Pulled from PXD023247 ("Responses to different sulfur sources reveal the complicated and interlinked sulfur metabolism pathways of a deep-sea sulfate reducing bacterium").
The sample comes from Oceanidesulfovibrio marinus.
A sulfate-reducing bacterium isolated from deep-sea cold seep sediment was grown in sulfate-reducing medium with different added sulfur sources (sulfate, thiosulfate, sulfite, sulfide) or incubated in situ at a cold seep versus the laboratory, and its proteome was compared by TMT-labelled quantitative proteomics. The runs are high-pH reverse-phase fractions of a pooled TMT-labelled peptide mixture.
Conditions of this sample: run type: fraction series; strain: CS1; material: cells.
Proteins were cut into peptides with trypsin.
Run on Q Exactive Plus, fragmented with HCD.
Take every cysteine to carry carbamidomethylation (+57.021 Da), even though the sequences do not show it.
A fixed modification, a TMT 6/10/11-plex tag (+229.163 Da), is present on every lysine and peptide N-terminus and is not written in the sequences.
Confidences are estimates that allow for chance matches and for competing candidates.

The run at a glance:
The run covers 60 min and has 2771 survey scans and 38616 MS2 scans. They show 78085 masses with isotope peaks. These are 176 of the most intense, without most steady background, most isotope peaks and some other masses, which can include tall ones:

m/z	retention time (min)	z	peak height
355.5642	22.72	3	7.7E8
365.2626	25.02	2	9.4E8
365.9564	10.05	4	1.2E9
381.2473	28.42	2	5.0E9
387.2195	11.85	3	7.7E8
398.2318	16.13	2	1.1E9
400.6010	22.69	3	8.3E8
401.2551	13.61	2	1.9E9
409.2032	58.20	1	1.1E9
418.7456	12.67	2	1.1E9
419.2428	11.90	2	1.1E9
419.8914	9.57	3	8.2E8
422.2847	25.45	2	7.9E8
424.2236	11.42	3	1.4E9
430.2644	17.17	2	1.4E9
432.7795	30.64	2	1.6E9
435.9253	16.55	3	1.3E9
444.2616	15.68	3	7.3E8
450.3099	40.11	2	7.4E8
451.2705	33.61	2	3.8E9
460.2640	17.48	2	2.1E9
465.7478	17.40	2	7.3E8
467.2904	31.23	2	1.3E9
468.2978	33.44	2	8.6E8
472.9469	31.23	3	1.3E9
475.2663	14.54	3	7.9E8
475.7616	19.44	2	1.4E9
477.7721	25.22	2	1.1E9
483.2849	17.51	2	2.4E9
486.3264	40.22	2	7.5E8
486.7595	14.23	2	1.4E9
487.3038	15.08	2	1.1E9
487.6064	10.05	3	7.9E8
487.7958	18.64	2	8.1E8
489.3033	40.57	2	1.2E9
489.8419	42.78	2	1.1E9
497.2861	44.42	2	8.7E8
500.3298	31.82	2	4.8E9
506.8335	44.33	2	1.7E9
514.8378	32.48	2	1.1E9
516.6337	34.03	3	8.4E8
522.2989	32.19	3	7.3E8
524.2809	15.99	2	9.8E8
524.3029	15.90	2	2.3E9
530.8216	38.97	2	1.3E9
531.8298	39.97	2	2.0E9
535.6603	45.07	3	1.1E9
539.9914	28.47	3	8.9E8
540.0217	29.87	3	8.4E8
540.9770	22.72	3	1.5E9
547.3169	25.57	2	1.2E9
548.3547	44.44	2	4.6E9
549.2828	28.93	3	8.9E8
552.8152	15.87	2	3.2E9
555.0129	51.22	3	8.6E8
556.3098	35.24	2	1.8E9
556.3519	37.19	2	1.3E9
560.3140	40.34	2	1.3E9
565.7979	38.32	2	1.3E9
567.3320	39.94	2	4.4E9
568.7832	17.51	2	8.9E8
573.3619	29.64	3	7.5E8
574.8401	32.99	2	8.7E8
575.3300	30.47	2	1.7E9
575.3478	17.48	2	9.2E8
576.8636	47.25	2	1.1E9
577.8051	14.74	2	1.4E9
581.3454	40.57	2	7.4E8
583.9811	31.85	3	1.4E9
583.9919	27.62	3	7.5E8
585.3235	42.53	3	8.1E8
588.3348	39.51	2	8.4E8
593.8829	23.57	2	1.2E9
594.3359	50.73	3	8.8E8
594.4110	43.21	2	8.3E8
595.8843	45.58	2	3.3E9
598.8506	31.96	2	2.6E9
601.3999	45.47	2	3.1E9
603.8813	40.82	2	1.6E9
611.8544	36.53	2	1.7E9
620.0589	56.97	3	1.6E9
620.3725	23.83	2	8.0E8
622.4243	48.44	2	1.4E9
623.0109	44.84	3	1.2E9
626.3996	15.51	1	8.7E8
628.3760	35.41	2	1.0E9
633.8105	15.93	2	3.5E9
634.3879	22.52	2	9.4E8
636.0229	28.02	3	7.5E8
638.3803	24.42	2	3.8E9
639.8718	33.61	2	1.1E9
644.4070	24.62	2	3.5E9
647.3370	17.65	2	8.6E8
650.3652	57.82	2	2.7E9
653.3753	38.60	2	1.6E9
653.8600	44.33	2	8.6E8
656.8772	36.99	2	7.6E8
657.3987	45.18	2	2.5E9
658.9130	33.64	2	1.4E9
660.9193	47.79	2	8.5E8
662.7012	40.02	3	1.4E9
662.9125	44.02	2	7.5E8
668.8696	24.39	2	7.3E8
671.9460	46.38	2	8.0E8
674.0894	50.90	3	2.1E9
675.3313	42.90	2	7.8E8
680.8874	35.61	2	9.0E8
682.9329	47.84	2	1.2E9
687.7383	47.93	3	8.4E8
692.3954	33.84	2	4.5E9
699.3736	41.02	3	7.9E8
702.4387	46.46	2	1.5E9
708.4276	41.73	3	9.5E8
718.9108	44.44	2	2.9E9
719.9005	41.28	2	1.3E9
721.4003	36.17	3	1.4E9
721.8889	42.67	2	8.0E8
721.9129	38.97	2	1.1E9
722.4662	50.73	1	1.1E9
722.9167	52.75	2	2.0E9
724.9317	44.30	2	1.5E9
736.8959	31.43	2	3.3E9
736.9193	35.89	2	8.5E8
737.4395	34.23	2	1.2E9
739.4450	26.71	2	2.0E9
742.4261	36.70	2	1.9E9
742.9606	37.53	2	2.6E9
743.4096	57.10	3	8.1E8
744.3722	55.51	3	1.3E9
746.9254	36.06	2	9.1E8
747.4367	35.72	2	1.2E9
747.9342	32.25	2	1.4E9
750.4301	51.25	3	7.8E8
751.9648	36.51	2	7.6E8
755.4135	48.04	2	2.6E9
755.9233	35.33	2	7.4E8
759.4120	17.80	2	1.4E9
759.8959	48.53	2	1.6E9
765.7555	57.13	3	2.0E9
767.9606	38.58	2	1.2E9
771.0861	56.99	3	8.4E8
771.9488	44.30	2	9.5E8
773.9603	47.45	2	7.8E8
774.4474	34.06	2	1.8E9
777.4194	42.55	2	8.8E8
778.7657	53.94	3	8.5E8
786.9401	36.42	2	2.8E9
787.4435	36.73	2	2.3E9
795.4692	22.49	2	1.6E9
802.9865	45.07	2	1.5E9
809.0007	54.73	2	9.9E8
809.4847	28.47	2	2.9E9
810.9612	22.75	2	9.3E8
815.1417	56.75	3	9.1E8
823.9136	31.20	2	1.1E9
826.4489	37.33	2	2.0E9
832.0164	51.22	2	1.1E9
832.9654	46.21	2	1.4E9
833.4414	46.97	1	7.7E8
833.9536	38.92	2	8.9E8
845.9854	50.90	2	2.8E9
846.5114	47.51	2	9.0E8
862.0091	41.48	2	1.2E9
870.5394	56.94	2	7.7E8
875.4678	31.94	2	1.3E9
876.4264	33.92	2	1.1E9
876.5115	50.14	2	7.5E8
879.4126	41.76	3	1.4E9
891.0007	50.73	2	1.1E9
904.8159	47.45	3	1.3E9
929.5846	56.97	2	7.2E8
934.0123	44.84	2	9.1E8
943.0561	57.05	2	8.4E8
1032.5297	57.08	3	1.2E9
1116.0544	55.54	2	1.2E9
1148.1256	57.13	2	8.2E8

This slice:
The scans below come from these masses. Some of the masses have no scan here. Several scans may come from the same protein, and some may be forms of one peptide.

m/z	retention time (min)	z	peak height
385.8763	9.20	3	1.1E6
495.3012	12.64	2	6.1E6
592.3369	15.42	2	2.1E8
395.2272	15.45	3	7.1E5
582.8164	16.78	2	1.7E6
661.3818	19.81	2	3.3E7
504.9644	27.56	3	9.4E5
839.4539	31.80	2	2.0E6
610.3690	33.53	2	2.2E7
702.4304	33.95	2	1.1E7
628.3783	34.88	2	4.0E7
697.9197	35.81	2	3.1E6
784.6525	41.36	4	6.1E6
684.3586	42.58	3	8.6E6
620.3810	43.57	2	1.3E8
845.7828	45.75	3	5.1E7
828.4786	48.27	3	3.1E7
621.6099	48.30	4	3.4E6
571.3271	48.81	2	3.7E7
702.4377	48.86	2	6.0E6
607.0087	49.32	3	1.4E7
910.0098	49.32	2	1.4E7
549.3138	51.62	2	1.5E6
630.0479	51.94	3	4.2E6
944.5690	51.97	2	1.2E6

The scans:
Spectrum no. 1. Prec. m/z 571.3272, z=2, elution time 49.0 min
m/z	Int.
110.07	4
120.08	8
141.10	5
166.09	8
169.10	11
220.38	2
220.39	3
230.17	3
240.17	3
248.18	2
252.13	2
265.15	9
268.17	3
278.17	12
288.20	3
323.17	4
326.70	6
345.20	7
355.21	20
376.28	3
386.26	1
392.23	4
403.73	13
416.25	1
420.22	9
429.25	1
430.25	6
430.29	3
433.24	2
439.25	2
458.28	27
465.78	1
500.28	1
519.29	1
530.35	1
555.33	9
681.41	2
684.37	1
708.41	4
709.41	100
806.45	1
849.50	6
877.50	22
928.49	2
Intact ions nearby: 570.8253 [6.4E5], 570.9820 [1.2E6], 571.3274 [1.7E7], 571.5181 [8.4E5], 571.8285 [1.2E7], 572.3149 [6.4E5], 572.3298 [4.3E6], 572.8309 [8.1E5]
Candidate sequences:
  DLPPGPAVF | 99%
Source protein: Mucoidy inhibitor MuiA family protein (E8L03_19320, A0ABX6NLD2)
Assignments: 120.08: imm(F), 141.10: PA-CO internal, 166.09: y1, 169.10: PA internal, 230.17: whole tag, 252.13: PPG internal, 265.15: y2, 268.17: PAV internal, 323.17: PGPA internal, 345.20: b1, 420.22: PPGPA internal, 430.29: a2, 433.24: y4, 458.28: b2, 519.29: PPGPAV internal, 555.33: b3, 681.41: a5, 684.37: y7, 709.41: b5, 806.45: b6, 849.50: a7, 877.50: b7

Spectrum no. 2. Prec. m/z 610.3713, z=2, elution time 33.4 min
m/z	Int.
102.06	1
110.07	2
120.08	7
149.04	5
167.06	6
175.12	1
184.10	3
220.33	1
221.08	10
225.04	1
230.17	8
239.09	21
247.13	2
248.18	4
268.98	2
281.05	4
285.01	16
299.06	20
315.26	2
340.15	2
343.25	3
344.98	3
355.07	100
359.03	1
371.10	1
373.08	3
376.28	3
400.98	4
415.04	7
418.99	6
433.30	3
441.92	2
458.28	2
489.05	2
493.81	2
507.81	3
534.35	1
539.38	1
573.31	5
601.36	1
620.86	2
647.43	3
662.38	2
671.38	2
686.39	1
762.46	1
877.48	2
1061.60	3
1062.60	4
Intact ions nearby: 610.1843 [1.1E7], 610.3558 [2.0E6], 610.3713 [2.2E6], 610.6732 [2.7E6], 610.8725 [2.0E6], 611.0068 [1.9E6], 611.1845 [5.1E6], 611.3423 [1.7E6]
Candidate sequences:
  LN[Deamidated]DLTGK | 90%
Source protein: Mucoidy inhibitor MuiA family protein (E8L03_19320, A0ABX6NLD2)
Assignments: 230.17: whole tag, 315.26: a1, 343.25: b1, 376.28: y1, 433.30: y2, 458.28: b2, 534.35: y3, 573.31: b3, 601.36: precursor-H2O++, 647.43: y4, 686.39: b4, 762.46: y5, 877.48: y6

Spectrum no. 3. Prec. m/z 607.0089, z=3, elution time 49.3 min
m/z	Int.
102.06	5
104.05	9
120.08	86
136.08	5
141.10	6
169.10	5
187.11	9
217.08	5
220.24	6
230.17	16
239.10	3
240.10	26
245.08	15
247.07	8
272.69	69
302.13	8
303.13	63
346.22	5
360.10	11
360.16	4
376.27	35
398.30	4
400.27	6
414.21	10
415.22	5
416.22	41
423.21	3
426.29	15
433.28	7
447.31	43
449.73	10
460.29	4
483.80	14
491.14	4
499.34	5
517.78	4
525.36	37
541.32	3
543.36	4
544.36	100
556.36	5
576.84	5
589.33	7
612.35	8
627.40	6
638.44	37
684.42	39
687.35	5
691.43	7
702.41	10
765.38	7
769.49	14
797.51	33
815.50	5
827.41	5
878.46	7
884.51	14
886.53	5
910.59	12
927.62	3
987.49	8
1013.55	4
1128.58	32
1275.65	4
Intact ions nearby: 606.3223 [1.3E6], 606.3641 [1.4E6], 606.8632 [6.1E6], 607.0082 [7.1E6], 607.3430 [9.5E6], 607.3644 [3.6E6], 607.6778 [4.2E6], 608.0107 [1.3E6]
Candidate sequences:
  PVVLMDEDFPAK | 99%
Source protein: Iron-sulfur cluster carrier protein (DQK91_06910, A0A6P1ZIJ5)
Assignments: 102.06: imm(E), 104.05: imm(M), 120.08: imm(F), 141.10: PA-CO internal, 169.10: PA internal, 217.08: DE-CO internal, 230.17: whole tag, 245.08: DE internal, 247.07: MD internal, 272.69: y3++, 346.22: y4++, 360.10: DED internal, 360.16: LMD internal, 376.27: y1, 398.30: a2, 426.29: b2, 447.31: y2, 491.14: MDED internal, 525.36: b3, 544.36: y3, 638.44: b4, 691.43: y4, 769.49: b5, 884.51: b6, 1013.55: b7, 1128.58: b8, 1275.65: b9

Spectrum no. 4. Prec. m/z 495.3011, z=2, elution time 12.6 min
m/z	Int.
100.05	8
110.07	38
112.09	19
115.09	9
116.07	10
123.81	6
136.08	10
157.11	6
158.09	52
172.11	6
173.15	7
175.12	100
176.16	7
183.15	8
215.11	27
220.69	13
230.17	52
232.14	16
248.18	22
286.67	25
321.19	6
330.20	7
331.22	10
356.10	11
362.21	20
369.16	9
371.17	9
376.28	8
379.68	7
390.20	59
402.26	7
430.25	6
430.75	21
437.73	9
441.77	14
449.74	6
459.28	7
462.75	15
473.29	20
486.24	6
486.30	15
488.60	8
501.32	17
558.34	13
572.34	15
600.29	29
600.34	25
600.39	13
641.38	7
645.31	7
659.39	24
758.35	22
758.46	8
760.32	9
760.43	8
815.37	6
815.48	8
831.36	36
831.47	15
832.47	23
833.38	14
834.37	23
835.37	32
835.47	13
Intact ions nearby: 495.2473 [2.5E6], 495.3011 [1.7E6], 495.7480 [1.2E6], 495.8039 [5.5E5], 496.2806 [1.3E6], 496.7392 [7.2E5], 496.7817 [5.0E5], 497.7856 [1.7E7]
Candidate sequences:
  TQVTVGR | 99%
Source protein: Response regulator transcription factor (E8L03_01080, A0ABX6NAI1)
Assignments: 112.09: imm(R-NH3), 157.11: y1-H2O, 158.09: y1-NH3, 175.12: y1, 215.11: y2-NH3, 230.17: whole tag, 232.14: y2, 321.19: y6-H2O++, 330.20: y6++, 331.22: b1, 459.28: b2, 486.30: precursor-H2O++, 558.34: b3, 641.38: b4-H2O, 659.39: b4, 758.46: b5, 815.48: b6

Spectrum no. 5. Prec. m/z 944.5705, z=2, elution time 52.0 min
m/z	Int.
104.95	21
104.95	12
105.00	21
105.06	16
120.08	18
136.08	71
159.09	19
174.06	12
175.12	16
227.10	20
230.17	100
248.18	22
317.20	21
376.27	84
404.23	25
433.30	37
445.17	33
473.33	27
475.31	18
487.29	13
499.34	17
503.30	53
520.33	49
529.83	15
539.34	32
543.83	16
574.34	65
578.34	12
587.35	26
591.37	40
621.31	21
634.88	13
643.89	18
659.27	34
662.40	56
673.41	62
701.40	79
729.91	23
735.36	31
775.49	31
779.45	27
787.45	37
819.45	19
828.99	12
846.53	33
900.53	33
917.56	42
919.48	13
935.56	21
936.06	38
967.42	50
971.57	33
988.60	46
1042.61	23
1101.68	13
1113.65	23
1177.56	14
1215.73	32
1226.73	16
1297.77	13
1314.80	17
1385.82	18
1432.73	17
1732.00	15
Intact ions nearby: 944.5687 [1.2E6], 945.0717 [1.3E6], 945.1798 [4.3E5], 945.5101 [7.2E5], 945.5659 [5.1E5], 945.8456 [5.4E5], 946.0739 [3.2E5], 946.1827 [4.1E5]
Candidate sequences:
  SSVAVNLAAALAASGK | 99%
Source protein: Iron-sulfur cluster carrier protein (DQK91_06910, A0A6P1ZIJ5)
Assignments: 230.17: whole tag, 317.20: b1, 376.27: y1, 404.23: b2, 433.30: y2, 475.31: a3, 503.30: b3, 520.33: y3, 574.34: b4, 591.37: y4, 662.40: y5, 673.41: b5, 775.49: y6, 787.45: b6, 846.53: y7, 900.53: b7, 917.56: y8, 935.56: precursor-H2O++, 936.06: precursor-NH3++, 971.57: b8, 988.60: y9, 1042.61: b9, 1101.68: y10, 1113.65: b10, 1215.73: y11, 1226.73: b11, 1297.77: b12, 1314.80: y12, 1385.82: y13

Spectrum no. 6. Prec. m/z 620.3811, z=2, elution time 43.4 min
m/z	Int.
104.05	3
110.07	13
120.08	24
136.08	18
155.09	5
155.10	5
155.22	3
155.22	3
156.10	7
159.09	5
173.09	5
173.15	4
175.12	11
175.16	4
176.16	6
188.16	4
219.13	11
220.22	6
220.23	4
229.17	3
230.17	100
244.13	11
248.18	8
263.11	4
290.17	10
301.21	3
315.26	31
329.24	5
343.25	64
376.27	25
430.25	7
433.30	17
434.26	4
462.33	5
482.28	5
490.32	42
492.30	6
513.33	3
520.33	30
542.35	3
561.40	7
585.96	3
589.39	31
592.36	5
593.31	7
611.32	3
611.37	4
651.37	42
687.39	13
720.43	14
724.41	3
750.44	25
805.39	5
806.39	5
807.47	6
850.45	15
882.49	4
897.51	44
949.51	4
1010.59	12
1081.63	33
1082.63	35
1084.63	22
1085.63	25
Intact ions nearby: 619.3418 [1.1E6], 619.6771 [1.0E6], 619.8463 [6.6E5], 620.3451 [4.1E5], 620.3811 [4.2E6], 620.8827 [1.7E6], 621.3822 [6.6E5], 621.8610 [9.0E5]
Candidate sequences:
  LFVMSGK | 99%
Source protein: Iron-sulfur cluster carrier protein (DQK91_06910, A0A6P1ZIJ5)
Assignments: 104.05: imm(M), 120.08: imm(F), 230.17: whole tag, 315.26: a1, 343.25: b1, 376.27: y1, 433.30: y2, 462.33: a2, 490.32: b2, 520.33: y3, 561.40: a3, 589.39: b3, 611.37: precursor-H2O++, 651.37: y4, 720.43: b4, 750.44: y5, 807.47: b5, 897.51: y6
Probable second peptide in the scan: AEYPDITIIEHAVR [z=3] - 175.12: y1, 430.25: b2, 482.28: y4, 593.31: b3, 611.32: y5, 724.41: y6, 805.39: b5

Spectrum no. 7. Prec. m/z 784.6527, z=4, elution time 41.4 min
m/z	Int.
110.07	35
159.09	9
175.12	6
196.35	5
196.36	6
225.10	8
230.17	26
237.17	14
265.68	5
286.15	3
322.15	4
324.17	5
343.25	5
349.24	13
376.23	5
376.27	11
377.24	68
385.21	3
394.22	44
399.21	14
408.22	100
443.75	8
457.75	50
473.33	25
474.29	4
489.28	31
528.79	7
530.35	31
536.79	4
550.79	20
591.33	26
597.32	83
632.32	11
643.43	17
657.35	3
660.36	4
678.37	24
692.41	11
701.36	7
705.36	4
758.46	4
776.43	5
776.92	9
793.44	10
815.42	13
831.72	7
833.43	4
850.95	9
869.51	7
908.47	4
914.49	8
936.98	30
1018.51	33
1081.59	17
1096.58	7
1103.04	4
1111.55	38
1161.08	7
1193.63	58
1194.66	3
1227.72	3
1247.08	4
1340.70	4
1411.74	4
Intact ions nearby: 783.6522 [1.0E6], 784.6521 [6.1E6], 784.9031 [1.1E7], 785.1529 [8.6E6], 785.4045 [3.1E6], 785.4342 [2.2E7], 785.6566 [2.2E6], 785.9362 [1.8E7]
Candidate sequences:
  VFDSHVWYGDDSDRPTVATDLGPK | 98%
Source protein: Uncharacterized protein (DQK91_08610, A0A6P1ZKN3)
Assignments: 110.07: imm(H), 159.09: imm(W), 225.10: SH internal, 230.17: whole tag, 237.17: y2++, 265.68: y3++, 286.15: VW internal, 324.17: SHV internal, 376.27: y1, 399.21: b5-H2O++, 408.22: b5++, 457.75: b6++, 473.33: y2, 530.35: y3, 550.79: b7++, 591.33: b3, 632.32: b8++, 643.43: y4, 660.36: b4-H2O, 678.37: b4, 692.41: y11++, 758.46: y5, 793.44: y13++, 815.42: b5, 831.72: b20+++, 850.95: y14++, 908.47: y15++, 914.49: b6, 936.98: y16++, 1018.51: y17++, 1103.04: y18-NH3++, 1111.55: y18++, 1161.08: y19++, 1227.72: y10, 1247.08: b20++
Probable second peptide in the scan: FPPNLAPDISNR [z=2] - 175.12: y1, 474.29: b2, 489.28: y4, 701.36: y6, 869.51: b6, 1081.59: b8, 1096.58: y10, 1193.63: y11

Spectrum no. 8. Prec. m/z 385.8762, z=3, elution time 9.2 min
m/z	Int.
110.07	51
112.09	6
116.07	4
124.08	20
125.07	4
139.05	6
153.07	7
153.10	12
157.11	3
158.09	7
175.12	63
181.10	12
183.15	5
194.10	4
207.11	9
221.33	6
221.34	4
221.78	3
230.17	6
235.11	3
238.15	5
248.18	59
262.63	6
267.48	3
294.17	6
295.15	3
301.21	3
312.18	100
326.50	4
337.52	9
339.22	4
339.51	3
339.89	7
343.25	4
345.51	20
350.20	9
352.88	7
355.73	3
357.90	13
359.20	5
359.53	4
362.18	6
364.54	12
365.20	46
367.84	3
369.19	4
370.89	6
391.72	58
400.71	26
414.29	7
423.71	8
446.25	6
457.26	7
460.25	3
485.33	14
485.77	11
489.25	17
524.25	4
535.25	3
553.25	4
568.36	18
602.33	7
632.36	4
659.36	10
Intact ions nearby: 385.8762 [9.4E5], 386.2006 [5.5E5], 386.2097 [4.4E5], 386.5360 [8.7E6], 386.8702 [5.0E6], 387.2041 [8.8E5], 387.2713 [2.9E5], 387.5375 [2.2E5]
Candidate sequences:
  LAAM[Oxidation]HPDR | 98%
Source protein: Response regulator transcription factor (E8L03_01080, A0ABX6NAI1)
Assignments: 110.07: imm(H), 112.09: imm(R-NH3), 157.11: y1-H2O, 158.09: y1-NH3, 175.12: y1, 194.10: y3++, 230.17: whole tag, 262.63: y4++, 343.25: b1, 364.54: precursor-CH4SO+++, 369.19: y3-H2O, 414.29: b2, 485.33: b3, 524.25: y4, 568.36: b4-CH4SO, 632.36: b4

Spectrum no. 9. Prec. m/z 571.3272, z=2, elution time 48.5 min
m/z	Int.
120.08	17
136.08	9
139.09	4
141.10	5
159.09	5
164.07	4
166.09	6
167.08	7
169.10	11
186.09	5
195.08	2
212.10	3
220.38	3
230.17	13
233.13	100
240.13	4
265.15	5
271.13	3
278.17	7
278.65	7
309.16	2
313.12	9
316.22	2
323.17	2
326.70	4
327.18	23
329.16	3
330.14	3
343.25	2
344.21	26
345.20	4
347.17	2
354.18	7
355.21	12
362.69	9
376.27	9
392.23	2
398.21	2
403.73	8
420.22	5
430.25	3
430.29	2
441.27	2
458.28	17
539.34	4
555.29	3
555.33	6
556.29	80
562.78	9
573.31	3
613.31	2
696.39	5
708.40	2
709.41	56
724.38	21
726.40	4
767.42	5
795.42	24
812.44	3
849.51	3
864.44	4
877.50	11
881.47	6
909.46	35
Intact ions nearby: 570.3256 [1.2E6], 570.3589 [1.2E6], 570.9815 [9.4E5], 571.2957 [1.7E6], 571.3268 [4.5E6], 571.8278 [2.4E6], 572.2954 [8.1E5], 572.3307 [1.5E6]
Same precursor as scan 1. The peaks in common include that scan's b1, b2, b3, b5, b7, y1 and y2.
Candidate sequences:
  DLPPGPAVF | 99%
Source protein: Mucoidy inhibitor MuiA family protein (E8L03_19320, A0ABX6NLD2)
Assignments: 120.08: imm(F), 166.09: y1, 230.17: whole tag, 265.15: y2, 345.20: b1, 430.29: a2, 458.28: b2, 555.33: b3, 709.41: b5, 849.51: a7, 877.50: b7

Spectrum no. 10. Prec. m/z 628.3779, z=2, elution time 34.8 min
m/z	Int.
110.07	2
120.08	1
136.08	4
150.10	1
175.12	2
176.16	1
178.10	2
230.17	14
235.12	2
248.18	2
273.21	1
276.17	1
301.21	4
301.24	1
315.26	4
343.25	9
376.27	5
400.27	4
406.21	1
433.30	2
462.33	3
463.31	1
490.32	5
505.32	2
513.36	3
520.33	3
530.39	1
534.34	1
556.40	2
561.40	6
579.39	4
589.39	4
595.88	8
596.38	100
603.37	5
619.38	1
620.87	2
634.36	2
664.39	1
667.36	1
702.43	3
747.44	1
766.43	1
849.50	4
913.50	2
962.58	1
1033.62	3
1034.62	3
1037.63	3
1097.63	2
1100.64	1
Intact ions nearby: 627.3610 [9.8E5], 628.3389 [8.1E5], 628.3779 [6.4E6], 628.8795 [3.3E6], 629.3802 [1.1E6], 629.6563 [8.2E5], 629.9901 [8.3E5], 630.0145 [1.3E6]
Relative to scan 6, this peptide measures about 15.99 Da heavier. Shared peaks include scan 6's b1, b2, b3, y1, y2 and y3. Moved by the same mass: scan 6's y4 to 667.36, y5 to 766.43, y6 to 913.50.
Candidate sequences:
  LFVM[Oxidation]SGK | 99%
Source protein: Iron-sulfur cluster carrier protein (DQK91_06910, A0A6P1ZIJ5)
Assignments: 120.08: imm(F), 230.17: whole tag, 315.26: a1, 343.25: b1, 376.27: y1, 433.30: y2, 462.33: a2, 490.32: b2, 520.33: y3, 561.40: a3, 589.39: b3, 596.38: precursor-CH4SO++, 603.37: y4-CH4SO, 619.38: precursor-H2O++, 667.36: y4, 702.43: y5-CH4SO, 766.43: y5, 849.50: y6-CH4SO, 913.50: y6

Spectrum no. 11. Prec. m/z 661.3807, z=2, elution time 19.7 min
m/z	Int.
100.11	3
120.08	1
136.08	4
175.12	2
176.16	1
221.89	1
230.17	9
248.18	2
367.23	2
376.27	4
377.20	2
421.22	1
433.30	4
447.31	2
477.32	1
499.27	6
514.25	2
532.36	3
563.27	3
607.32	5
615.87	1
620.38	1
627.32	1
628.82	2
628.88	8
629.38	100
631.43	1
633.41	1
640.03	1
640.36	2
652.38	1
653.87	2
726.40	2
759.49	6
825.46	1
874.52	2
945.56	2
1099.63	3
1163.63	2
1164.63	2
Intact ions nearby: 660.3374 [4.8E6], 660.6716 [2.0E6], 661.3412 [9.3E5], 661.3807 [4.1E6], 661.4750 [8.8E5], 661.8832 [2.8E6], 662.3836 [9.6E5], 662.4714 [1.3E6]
Candidate sequences:
  M[Oxidation]ADGAVVGK | 90%
Source protein: Mucoidy inhibitor MuiA family protein (E8L03_19320, A0ABX6NLD2)
Assignments: 230.17: whole tag, 376.27: y1, 377.20: b1, 433.30: y2, 499.27: b3-CH4SO, 532.36: y3, 563.27: b3, 627.32: b5-CH4SO, 629.38: precursor-CH4SO++, 631.43: y4, 652.38: precursor-H2O++, 726.40: b6-CH4SO, 759.49: y6, 825.46: b7-CH4SO, 874.52: y7, 945.56: y8

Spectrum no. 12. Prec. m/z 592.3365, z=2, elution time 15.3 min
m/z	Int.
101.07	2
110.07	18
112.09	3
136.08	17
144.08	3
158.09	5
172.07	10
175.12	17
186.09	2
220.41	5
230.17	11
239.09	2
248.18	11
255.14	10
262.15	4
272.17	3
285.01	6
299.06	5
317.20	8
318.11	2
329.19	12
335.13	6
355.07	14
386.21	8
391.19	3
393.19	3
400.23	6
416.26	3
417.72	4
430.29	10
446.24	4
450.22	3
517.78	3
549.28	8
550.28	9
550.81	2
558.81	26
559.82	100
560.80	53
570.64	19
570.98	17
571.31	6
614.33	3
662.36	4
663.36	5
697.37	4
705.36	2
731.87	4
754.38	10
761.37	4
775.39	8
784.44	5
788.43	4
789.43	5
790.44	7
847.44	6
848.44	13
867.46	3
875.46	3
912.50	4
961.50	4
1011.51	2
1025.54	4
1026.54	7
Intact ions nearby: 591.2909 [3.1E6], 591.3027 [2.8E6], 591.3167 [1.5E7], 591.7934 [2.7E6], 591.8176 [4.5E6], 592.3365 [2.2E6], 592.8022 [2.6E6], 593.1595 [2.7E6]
Candidate sequences:
  SLPAGEQPR | 90%
Source protein: Mucoidy inhibitor MuiA family protein (E8L03_19320, A0ABX6NLD2)
Assignments: 101.07: imm(Q), 112.09: imm(R-NH3), 158.09: y1-NH3, 175.12: y1, 230.17: whole tag, 255.14: y2-NH3, 272.17: y2, 317.20: b1, 400.23: y3, 430.29: b2, 754.38: y7, 784.44: b6, 867.46: y8, 912.50: b7
Probable second peptide in the scan: SEPAM[Oxidation]HVAVVDESR [z=3] - 262.15: y2, 391.19: y3, 446.24: b2, 614.33: b4, 761.37: b5, 775.39: y7

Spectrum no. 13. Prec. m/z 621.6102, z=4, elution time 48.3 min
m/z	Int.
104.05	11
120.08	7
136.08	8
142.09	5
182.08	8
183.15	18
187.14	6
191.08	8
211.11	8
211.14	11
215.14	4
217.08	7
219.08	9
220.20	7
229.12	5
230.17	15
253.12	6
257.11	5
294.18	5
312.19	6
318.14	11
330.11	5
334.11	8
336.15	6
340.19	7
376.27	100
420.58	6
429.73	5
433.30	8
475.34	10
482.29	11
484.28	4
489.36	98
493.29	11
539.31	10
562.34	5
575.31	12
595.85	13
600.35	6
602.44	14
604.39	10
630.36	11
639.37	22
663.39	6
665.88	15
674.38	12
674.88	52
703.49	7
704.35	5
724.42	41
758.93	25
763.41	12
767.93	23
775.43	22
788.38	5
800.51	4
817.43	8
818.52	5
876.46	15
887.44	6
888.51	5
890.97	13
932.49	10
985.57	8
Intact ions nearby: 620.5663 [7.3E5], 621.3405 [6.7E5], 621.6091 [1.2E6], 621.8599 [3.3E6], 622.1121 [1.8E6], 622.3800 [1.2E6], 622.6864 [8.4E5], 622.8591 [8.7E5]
Candidate sequences:
  KFNDNLSAVSMDTLLK | 99%
Source protein: Iron-sulfur cluster carrier protein (DQK91_06910, A0A6P1ZIJ5)
Assignments: 104.05: imm(M), 120.08: imm(F), 187.14: TL-CO internal, 191.08: SM-CO internal, 215.14: TL internal, 217.08: DT internal, 219.08: SM internal, 230.17: whole tag, 334.11: SMD internal, 376.27: y1, 482.29: b4++, 489.36: y2, 539.31: b5++, 595.85: b6++, 602.44: y3, 630.36: b7-H2O++, 639.37: b7++, 665.88: b8-H2O++, 674.88: b8++, 703.49: y4, 724.42: b9++, 758.93: b10-H2O++, 767.93: b10++, 800.51: y5-H2O, 818.52: y5, 890.97: b12++, 932.49: b13-H2O++

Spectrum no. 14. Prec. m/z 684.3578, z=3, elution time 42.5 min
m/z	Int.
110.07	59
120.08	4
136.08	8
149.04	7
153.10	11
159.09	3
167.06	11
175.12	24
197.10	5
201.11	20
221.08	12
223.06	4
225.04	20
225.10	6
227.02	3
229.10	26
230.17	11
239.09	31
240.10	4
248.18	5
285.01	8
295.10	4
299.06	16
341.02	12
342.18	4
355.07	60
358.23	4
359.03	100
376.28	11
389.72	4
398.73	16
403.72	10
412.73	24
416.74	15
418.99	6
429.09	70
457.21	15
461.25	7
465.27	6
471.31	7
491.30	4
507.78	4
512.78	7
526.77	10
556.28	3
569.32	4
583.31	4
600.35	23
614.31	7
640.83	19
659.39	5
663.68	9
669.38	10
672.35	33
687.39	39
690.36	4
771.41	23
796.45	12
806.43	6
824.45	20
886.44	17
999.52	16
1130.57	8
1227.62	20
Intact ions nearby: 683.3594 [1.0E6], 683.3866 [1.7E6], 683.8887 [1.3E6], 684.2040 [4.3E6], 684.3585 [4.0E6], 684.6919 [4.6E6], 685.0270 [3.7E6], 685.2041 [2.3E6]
Candidate sequences:
  GALESHPMIDVPVWDR | 99%
Source protein: HD domain-containing protein (E8L03_19760, A0ABX6NK21)
Assignments: 110.07: imm(H), 159.09: imm(W), 175.12: y1, 197.10: SH-CO internal, 201.11: PM-CO internal, 225.10: SH internal, 229.10: PM internal, 230.17: whole tag, 342.18: PMI internal, 358.23: b2, 403.72: b6-H2O++, 412.73: b6++, 457.21: PMID internal, 461.25: b7++, 471.31: b3, 526.77: b8++, 556.28: PMIDV internal, 583.31: b9++, 600.35: b4, 614.31: y10++, 640.83: b10++, 659.39: a5, 669.38: b5-H2O, 672.35: y5, 687.39: b5, 690.36: b11++, 771.41: y6, 796.45: a6, 806.43: b6-H2O, 824.45: b6, 886.44: y7, 999.52: y8, 1130.57: y9, 1227.62: y10

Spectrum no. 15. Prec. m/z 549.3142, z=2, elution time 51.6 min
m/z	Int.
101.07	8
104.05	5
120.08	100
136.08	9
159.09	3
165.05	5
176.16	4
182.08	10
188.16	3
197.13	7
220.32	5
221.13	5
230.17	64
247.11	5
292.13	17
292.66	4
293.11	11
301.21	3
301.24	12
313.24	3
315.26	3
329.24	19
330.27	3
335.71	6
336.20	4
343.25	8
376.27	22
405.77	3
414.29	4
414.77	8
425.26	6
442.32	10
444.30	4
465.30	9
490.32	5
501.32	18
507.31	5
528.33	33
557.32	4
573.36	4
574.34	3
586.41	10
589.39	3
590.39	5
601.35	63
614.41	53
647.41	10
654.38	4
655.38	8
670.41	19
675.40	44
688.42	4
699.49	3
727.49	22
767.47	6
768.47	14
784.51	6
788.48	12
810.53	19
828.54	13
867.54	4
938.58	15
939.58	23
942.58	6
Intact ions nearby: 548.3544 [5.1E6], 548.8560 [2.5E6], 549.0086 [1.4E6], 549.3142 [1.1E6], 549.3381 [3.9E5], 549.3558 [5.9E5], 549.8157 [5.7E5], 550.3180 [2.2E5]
Candidate sequences:
  AINFLQY | 95%
Source protein: Iron-sulfur cluster carrier protein (DQK91_06910, A0A6P1ZIJ5)
Assignments: 101.07: imm(Q), 120.08: imm(F), 136.08: imm(Y), 182.08: y1, 230.17: whole tag, 292.13: y2-H2O, 293.11: y2-NH3, 301.21: b1, 414.29: b2, 528.33: b3, 647.41: a4, 675.40: b4, 788.48: b5

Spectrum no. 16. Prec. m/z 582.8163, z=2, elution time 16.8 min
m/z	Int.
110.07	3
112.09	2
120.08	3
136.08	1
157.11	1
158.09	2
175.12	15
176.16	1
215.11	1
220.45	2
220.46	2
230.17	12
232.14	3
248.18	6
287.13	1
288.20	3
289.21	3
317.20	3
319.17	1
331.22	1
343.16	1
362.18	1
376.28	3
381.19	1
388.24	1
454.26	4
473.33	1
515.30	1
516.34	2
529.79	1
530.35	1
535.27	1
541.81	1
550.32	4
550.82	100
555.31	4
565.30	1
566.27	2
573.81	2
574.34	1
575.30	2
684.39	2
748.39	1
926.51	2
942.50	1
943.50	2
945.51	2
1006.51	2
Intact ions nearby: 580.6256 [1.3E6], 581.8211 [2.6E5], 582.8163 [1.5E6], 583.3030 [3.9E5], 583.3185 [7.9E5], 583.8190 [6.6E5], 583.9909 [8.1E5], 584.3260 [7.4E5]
Candidate sequences:
  SAM[Oxidation]VNLER | 80%
Source protein: Response regulator transcription factor (E8L03_01080, A0ABX6NAI1), if the peptide is right
Assignments: 112.09: imm(R-NH3), 157.11: y1-H2O, 158.09: y1-NH3, 175.12: y1, 230.17: whole tag, 287.13: y2-NH3, 289.21: a1, 317.20: b1, 388.24: b2, 535.27: b3, 550.82: precursor-CH4SO++, 573.81: precursor-H2O++, 684.39: b5-CH4SO, 748.39: b5, 926.51: b7-CH4SO

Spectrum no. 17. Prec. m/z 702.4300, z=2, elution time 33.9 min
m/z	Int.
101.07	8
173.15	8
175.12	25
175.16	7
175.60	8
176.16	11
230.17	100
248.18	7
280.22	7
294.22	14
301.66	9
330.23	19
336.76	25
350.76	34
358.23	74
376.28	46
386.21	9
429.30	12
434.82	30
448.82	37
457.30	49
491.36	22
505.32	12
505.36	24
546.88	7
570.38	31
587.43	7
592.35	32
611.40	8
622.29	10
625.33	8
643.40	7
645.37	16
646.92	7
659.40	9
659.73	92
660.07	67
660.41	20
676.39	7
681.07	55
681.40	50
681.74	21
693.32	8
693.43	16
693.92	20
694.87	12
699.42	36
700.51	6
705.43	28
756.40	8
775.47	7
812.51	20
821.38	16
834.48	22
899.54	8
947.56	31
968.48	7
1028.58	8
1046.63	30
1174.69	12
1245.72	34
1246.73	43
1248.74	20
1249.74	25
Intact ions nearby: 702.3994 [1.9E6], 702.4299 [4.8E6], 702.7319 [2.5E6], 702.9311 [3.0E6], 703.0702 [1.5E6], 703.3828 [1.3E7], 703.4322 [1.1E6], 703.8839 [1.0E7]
Candidate sequences:
  QVLELSEK | 99%
Source protein: protein-glutamate O-methyltransferase (E8L03_04350, A0ABX6ND97)
Assignments: 101.07: imm(Q), 230.17: whole tag, 330.23: a1, 358.23: b1, 376.28: y1, 429.30: a2, 457.30: b2, 505.32: y2, 570.38: b3, 592.35: y3, 693.43: precursor-H2O++, 693.92: precursor-H2O++ M+1, 699.42: b4, 705.43: y4, 812.51: b5, 834.48: y5, 899.54: b6, 947.56: y6, 1028.58: b7, 1046.63: y7

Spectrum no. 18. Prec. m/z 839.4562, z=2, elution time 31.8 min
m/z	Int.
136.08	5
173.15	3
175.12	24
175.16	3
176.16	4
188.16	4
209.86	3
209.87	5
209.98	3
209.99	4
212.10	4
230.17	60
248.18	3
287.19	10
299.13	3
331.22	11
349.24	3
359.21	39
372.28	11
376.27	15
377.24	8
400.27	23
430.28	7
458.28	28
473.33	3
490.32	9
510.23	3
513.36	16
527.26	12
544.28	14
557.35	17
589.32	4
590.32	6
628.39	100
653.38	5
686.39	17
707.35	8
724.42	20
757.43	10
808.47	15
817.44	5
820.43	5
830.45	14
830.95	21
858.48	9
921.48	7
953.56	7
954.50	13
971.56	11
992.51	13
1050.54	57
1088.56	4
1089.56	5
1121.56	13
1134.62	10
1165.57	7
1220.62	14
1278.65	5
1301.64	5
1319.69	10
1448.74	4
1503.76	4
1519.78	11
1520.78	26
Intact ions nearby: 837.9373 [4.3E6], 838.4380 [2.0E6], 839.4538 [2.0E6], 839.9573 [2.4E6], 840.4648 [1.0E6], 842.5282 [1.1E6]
Candidate sequences:
  EVVEATLYPNSAR | 99%
Source protein: Mucoidy inhibitor MuiA family protein (E8L03_19320, A0ABX6NLD2)
Assignments: 136.08: imm(Y), 175.12: y1, 230.17: whole tag, 299.13: PNS internal, 331.22: a1, 359.21: b1, 430.28: a2, 458.28: b2, 527.26: y5-NH3, 544.28: y5, 557.35: b3, 686.39: b4, 707.35: y6, 757.43: b5, 820.43: y7, 830.45: precursor-H2O++, 830.95: precursor-H2O++ M+1, 858.48: b6, 921.48: y8, 971.56: b7, 992.51: y9, 1121.56: y10, 1134.62: b8, 1220.62: y11, 1319.69: y12

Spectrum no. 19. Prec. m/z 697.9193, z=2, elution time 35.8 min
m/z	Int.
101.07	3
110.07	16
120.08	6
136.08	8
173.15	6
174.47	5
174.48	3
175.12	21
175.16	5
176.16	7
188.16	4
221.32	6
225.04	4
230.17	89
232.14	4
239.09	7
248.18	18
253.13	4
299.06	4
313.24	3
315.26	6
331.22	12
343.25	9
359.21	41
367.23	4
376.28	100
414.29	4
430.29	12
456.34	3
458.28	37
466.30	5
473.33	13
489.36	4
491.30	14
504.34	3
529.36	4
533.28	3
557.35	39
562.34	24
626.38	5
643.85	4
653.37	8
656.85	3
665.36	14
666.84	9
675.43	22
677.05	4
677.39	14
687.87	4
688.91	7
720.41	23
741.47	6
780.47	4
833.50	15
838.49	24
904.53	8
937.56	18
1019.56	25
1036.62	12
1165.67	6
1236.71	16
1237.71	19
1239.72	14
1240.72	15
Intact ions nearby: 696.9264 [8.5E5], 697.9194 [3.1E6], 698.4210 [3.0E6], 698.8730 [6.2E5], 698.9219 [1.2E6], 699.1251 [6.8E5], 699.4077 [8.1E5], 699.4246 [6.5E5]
Candidate sequences:
  EVVYLADK | 99%
Source protein: HD domain-containing protein (E8L03_19760, A0ABX6NK21)
Assignments: 136.08: imm(Y), 230.17: whole tag, 331.22: a1, 359.21: b1, 376.28: y1, 430.29: a2, 458.28: b2, 491.30: y2, 529.36: a3, 557.35: b3, 562.34: y3, 675.43: y4, 688.91: precursor-H2O++, 720.41: b4, 833.50: b5, 838.49: y5, 904.53: b6, 937.56: y6, 1019.56: b7, 1036.62: y7

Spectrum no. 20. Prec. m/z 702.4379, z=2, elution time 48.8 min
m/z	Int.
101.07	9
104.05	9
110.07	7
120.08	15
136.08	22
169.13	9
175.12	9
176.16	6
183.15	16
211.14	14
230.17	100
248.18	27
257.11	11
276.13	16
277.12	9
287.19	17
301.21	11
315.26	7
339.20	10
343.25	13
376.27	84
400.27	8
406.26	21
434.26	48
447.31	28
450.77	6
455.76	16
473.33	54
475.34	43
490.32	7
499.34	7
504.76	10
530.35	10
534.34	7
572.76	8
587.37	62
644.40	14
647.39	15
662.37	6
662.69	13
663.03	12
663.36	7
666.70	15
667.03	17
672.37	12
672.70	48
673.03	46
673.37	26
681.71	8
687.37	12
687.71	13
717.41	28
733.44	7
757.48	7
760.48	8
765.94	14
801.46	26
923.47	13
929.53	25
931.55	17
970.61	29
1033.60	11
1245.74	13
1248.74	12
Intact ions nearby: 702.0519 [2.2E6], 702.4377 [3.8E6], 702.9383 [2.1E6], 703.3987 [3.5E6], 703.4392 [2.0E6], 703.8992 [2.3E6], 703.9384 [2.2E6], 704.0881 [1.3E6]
Candidate sequences:
  GFPLIGDVK | 99%
Source protein: RluA family pseudouridine synthase (E8L03_15200, A0ABX6NJ81)
Assignments: 120.08: imm(F), 230.17: whole tag, 287.19: b1, 376.27: y1, 406.26: a2, 434.26: b2, 475.34: y2, 644.40: b4, 647.39: y4, 757.48: b5, 760.48: y5, 929.53: b7, 970.61: y7

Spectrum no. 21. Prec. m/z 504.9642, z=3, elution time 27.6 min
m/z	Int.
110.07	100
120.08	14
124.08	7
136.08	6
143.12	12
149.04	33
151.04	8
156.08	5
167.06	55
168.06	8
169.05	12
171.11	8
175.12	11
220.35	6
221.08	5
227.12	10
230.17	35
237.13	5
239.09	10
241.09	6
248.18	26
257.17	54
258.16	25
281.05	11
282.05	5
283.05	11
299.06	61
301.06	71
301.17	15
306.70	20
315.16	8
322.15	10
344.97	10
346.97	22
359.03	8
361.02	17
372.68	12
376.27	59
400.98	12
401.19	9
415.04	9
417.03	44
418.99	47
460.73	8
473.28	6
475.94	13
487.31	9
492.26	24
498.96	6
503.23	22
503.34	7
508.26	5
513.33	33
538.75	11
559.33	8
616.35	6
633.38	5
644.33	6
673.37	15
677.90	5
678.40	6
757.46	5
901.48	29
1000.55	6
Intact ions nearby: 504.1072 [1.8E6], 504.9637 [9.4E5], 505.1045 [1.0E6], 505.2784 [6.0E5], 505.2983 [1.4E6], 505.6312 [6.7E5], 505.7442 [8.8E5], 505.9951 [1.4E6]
Candidate sequences:
  SLEGGLDVHK | 99%
Source protein: Iron-sulfur cluster carrier protein (DQK91_06910, A0A6P1ZIJ5)
Assignments: 110.07: imm(H), 230.17: whole tag, 257.17: y2++, 306.70: y3++, 376.27: y1, 498.96: precursor-H2O+++, 513.33: y2, 559.33: b3, 616.35: b4, 673.37: b5, 901.48: b7, 1000.55: b8

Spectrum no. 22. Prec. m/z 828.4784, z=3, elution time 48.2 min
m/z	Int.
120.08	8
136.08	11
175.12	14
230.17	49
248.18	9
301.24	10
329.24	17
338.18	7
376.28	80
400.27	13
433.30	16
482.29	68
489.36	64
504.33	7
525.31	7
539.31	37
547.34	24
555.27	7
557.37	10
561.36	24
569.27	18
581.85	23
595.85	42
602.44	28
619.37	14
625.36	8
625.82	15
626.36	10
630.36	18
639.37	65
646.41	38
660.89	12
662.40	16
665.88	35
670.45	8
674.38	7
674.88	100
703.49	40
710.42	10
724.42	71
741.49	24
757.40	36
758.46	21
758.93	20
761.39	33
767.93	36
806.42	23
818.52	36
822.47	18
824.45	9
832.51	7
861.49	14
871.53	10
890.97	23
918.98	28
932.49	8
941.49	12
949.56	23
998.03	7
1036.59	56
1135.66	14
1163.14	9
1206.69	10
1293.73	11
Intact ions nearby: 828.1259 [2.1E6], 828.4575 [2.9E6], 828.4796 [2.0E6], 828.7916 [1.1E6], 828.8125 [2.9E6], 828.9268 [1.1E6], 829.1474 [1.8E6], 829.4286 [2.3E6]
Same neutral mass as scan 13, at another charge and at about the same time. Recurring here: scan 13's b9++, b10++, b12++, y1, y2, y3, y4 and y5.
Candidate sequences:
  KFNDNLSAVSMDTLLK | 99%
Source protein: Iron-sulfur cluster carrier protein (DQK91_06910, A0A6P1ZIJ5)
Assignments: 120.08: imm(F), 230.17: whole tag, 376.28: y1, 482.29: b4++, 489.36: y2, 539.31: b5++, 595.85: b6++, 602.44: y3, 630.36: b7-H2O++, 639.37: b7++, 665.88: b8-H2O++, 674.88: b8++, 703.49: y4, 724.42: b9++, 758.93: b10-H2O++, 767.93: b10++, 818.52: y5, 822.47: precursor-H2O+++, 824.45: b11-H2O++, 890.97: b12++, 932.49: b13-H2O++, 941.49: b13++, 949.56: y6, 998.03: b14++, 1036.59: y7, 1135.66: y8, 1206.69: y9, 1293.73: y10

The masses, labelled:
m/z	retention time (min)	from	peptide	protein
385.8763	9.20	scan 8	LAAM[Oxidation]HPDR	Response regulator transcription factor (A0ABX6NAI1)
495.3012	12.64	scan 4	TQVTVGR	Response regulator transcription factor (A0ABX6NAI1)
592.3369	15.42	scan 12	SLPAGEQPR	Mucoidy inhibitor MuiA family protein (A0ABX6NLD2)
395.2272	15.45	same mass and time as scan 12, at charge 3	SLPAGEQPR	Mucoidy inhibitor MuiA family protein (A0ABX6NLD2)
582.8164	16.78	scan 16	SAM[Oxidation]VNLER (uncertain)	Response regulator transcription factor (A0ABX6NAI1), if the peptide is right
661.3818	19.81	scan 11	M[Oxidation]ADGAVVGK	Mucoidy inhibitor MuiA family protein (A0ABX6NLD2)
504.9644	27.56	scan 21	SLEGGLDVHK	Iron-sulfur cluster carrier protein (A0A6P1ZIJ5)
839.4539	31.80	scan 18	EVVEATLYPNSAR	Mucoidy inhibitor MuiA family protein (A0ABX6NLD2)
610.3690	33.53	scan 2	LN[Deamidated]DLTGK	Mucoidy inhibitor MuiA family protein (A0ABX6NLD2)
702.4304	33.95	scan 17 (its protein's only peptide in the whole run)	QVLELSEK	protein-glutamate O-methyltransferase (A0ABX6ND97) (rests on one peptide)
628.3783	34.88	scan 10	LFVM[Oxidation]SGK	Iron-sulfur cluster carrier protein (A0A6P1ZIJ5)
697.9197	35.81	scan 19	EVVYLADK	HD domain-containing protein (A0ABX6NK21)
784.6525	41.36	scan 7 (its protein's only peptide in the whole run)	VFDSHVWYGDDSDRPTVATDLGPK	Uncharacterized protein (A0A6P1ZKN3) (rests on one peptide)
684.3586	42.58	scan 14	GALESHPMIDVPVWDR	HD domain-containing protein (A0ABX6NK21)
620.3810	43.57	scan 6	LFVMSGK	Iron-sulfur cluster carrier protein (A0A6P1ZIJ5)
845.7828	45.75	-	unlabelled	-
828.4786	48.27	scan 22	KFNDNLSAVSMDTLLK	Iron-sulfur cluster carrier protein (A0A6P1ZIJ5)
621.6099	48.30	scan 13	KFNDNLSAVSMDTLLK	Iron-sulfur cluster carrier protein (A0A6P1ZIJ5)
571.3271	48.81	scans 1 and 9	DLPPGPAVF	Mucoidy inhibitor MuiA family protein (A0ABX6NLD2)
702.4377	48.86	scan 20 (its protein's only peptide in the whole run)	GFPLIGDVK	RluA family pseudouridine synthase (A0ABX6NJ81) (rests on one peptide)
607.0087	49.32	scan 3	PVVLMDEDFPAK	Iron-sulfur cluster carrier protein (A0A6P1ZIJ5)
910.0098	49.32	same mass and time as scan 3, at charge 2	PVVLMDEDFPAK	Iron-sulfur cluster carrier protein (A0A6P1ZIJ5)
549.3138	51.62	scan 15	AINFLQY	Iron-sulfur cluster carrier protein (A0A6P1ZIJ5)
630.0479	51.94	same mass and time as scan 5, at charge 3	SSVAVNLAAALAASGK	Iron-sulfur cluster carrier protein (A0A6P1ZIJ5)
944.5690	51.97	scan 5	SSVAVNLAAALAASGK	Iron-sulfur cluster carrier protein (A0A6P1ZIJ5)

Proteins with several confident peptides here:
- Scans 1, 2, 9, 11, 12 and 18: 5 peptides of Mucoidy inhibitor MuiA family protein (E8L03_19320, A0ABX6NLD2). These scans cover residues 28-40, 178-184, 328-336 and 373-390 of its 517 residues.
- Scans 3, 5, 6, 10, 13, 15, 21 and 22: 6 peptides of Iron-sulfur cluster carrier protein (DQK91_06910, A0A6P1ZIJ5). These scans cover residues 38-44, 50-65, 84-93, 101-116, 189-195 and 257-268 of its 294 residues.
- Scans 4 and 8: 2 peptides of Response regulator transcription factor (E8L03_01080, A0ABX6NAI1). These scans cover residues 120-127 and 248-254 of its 267 residues. Scan 16 may belong here too.
- Scans 14 and 19: 2 peptides of HD domain-containing protein (E8L03_19760, A0ABX6NK21). These scans cover residues 179-194 and 325-332 of its 411 residues.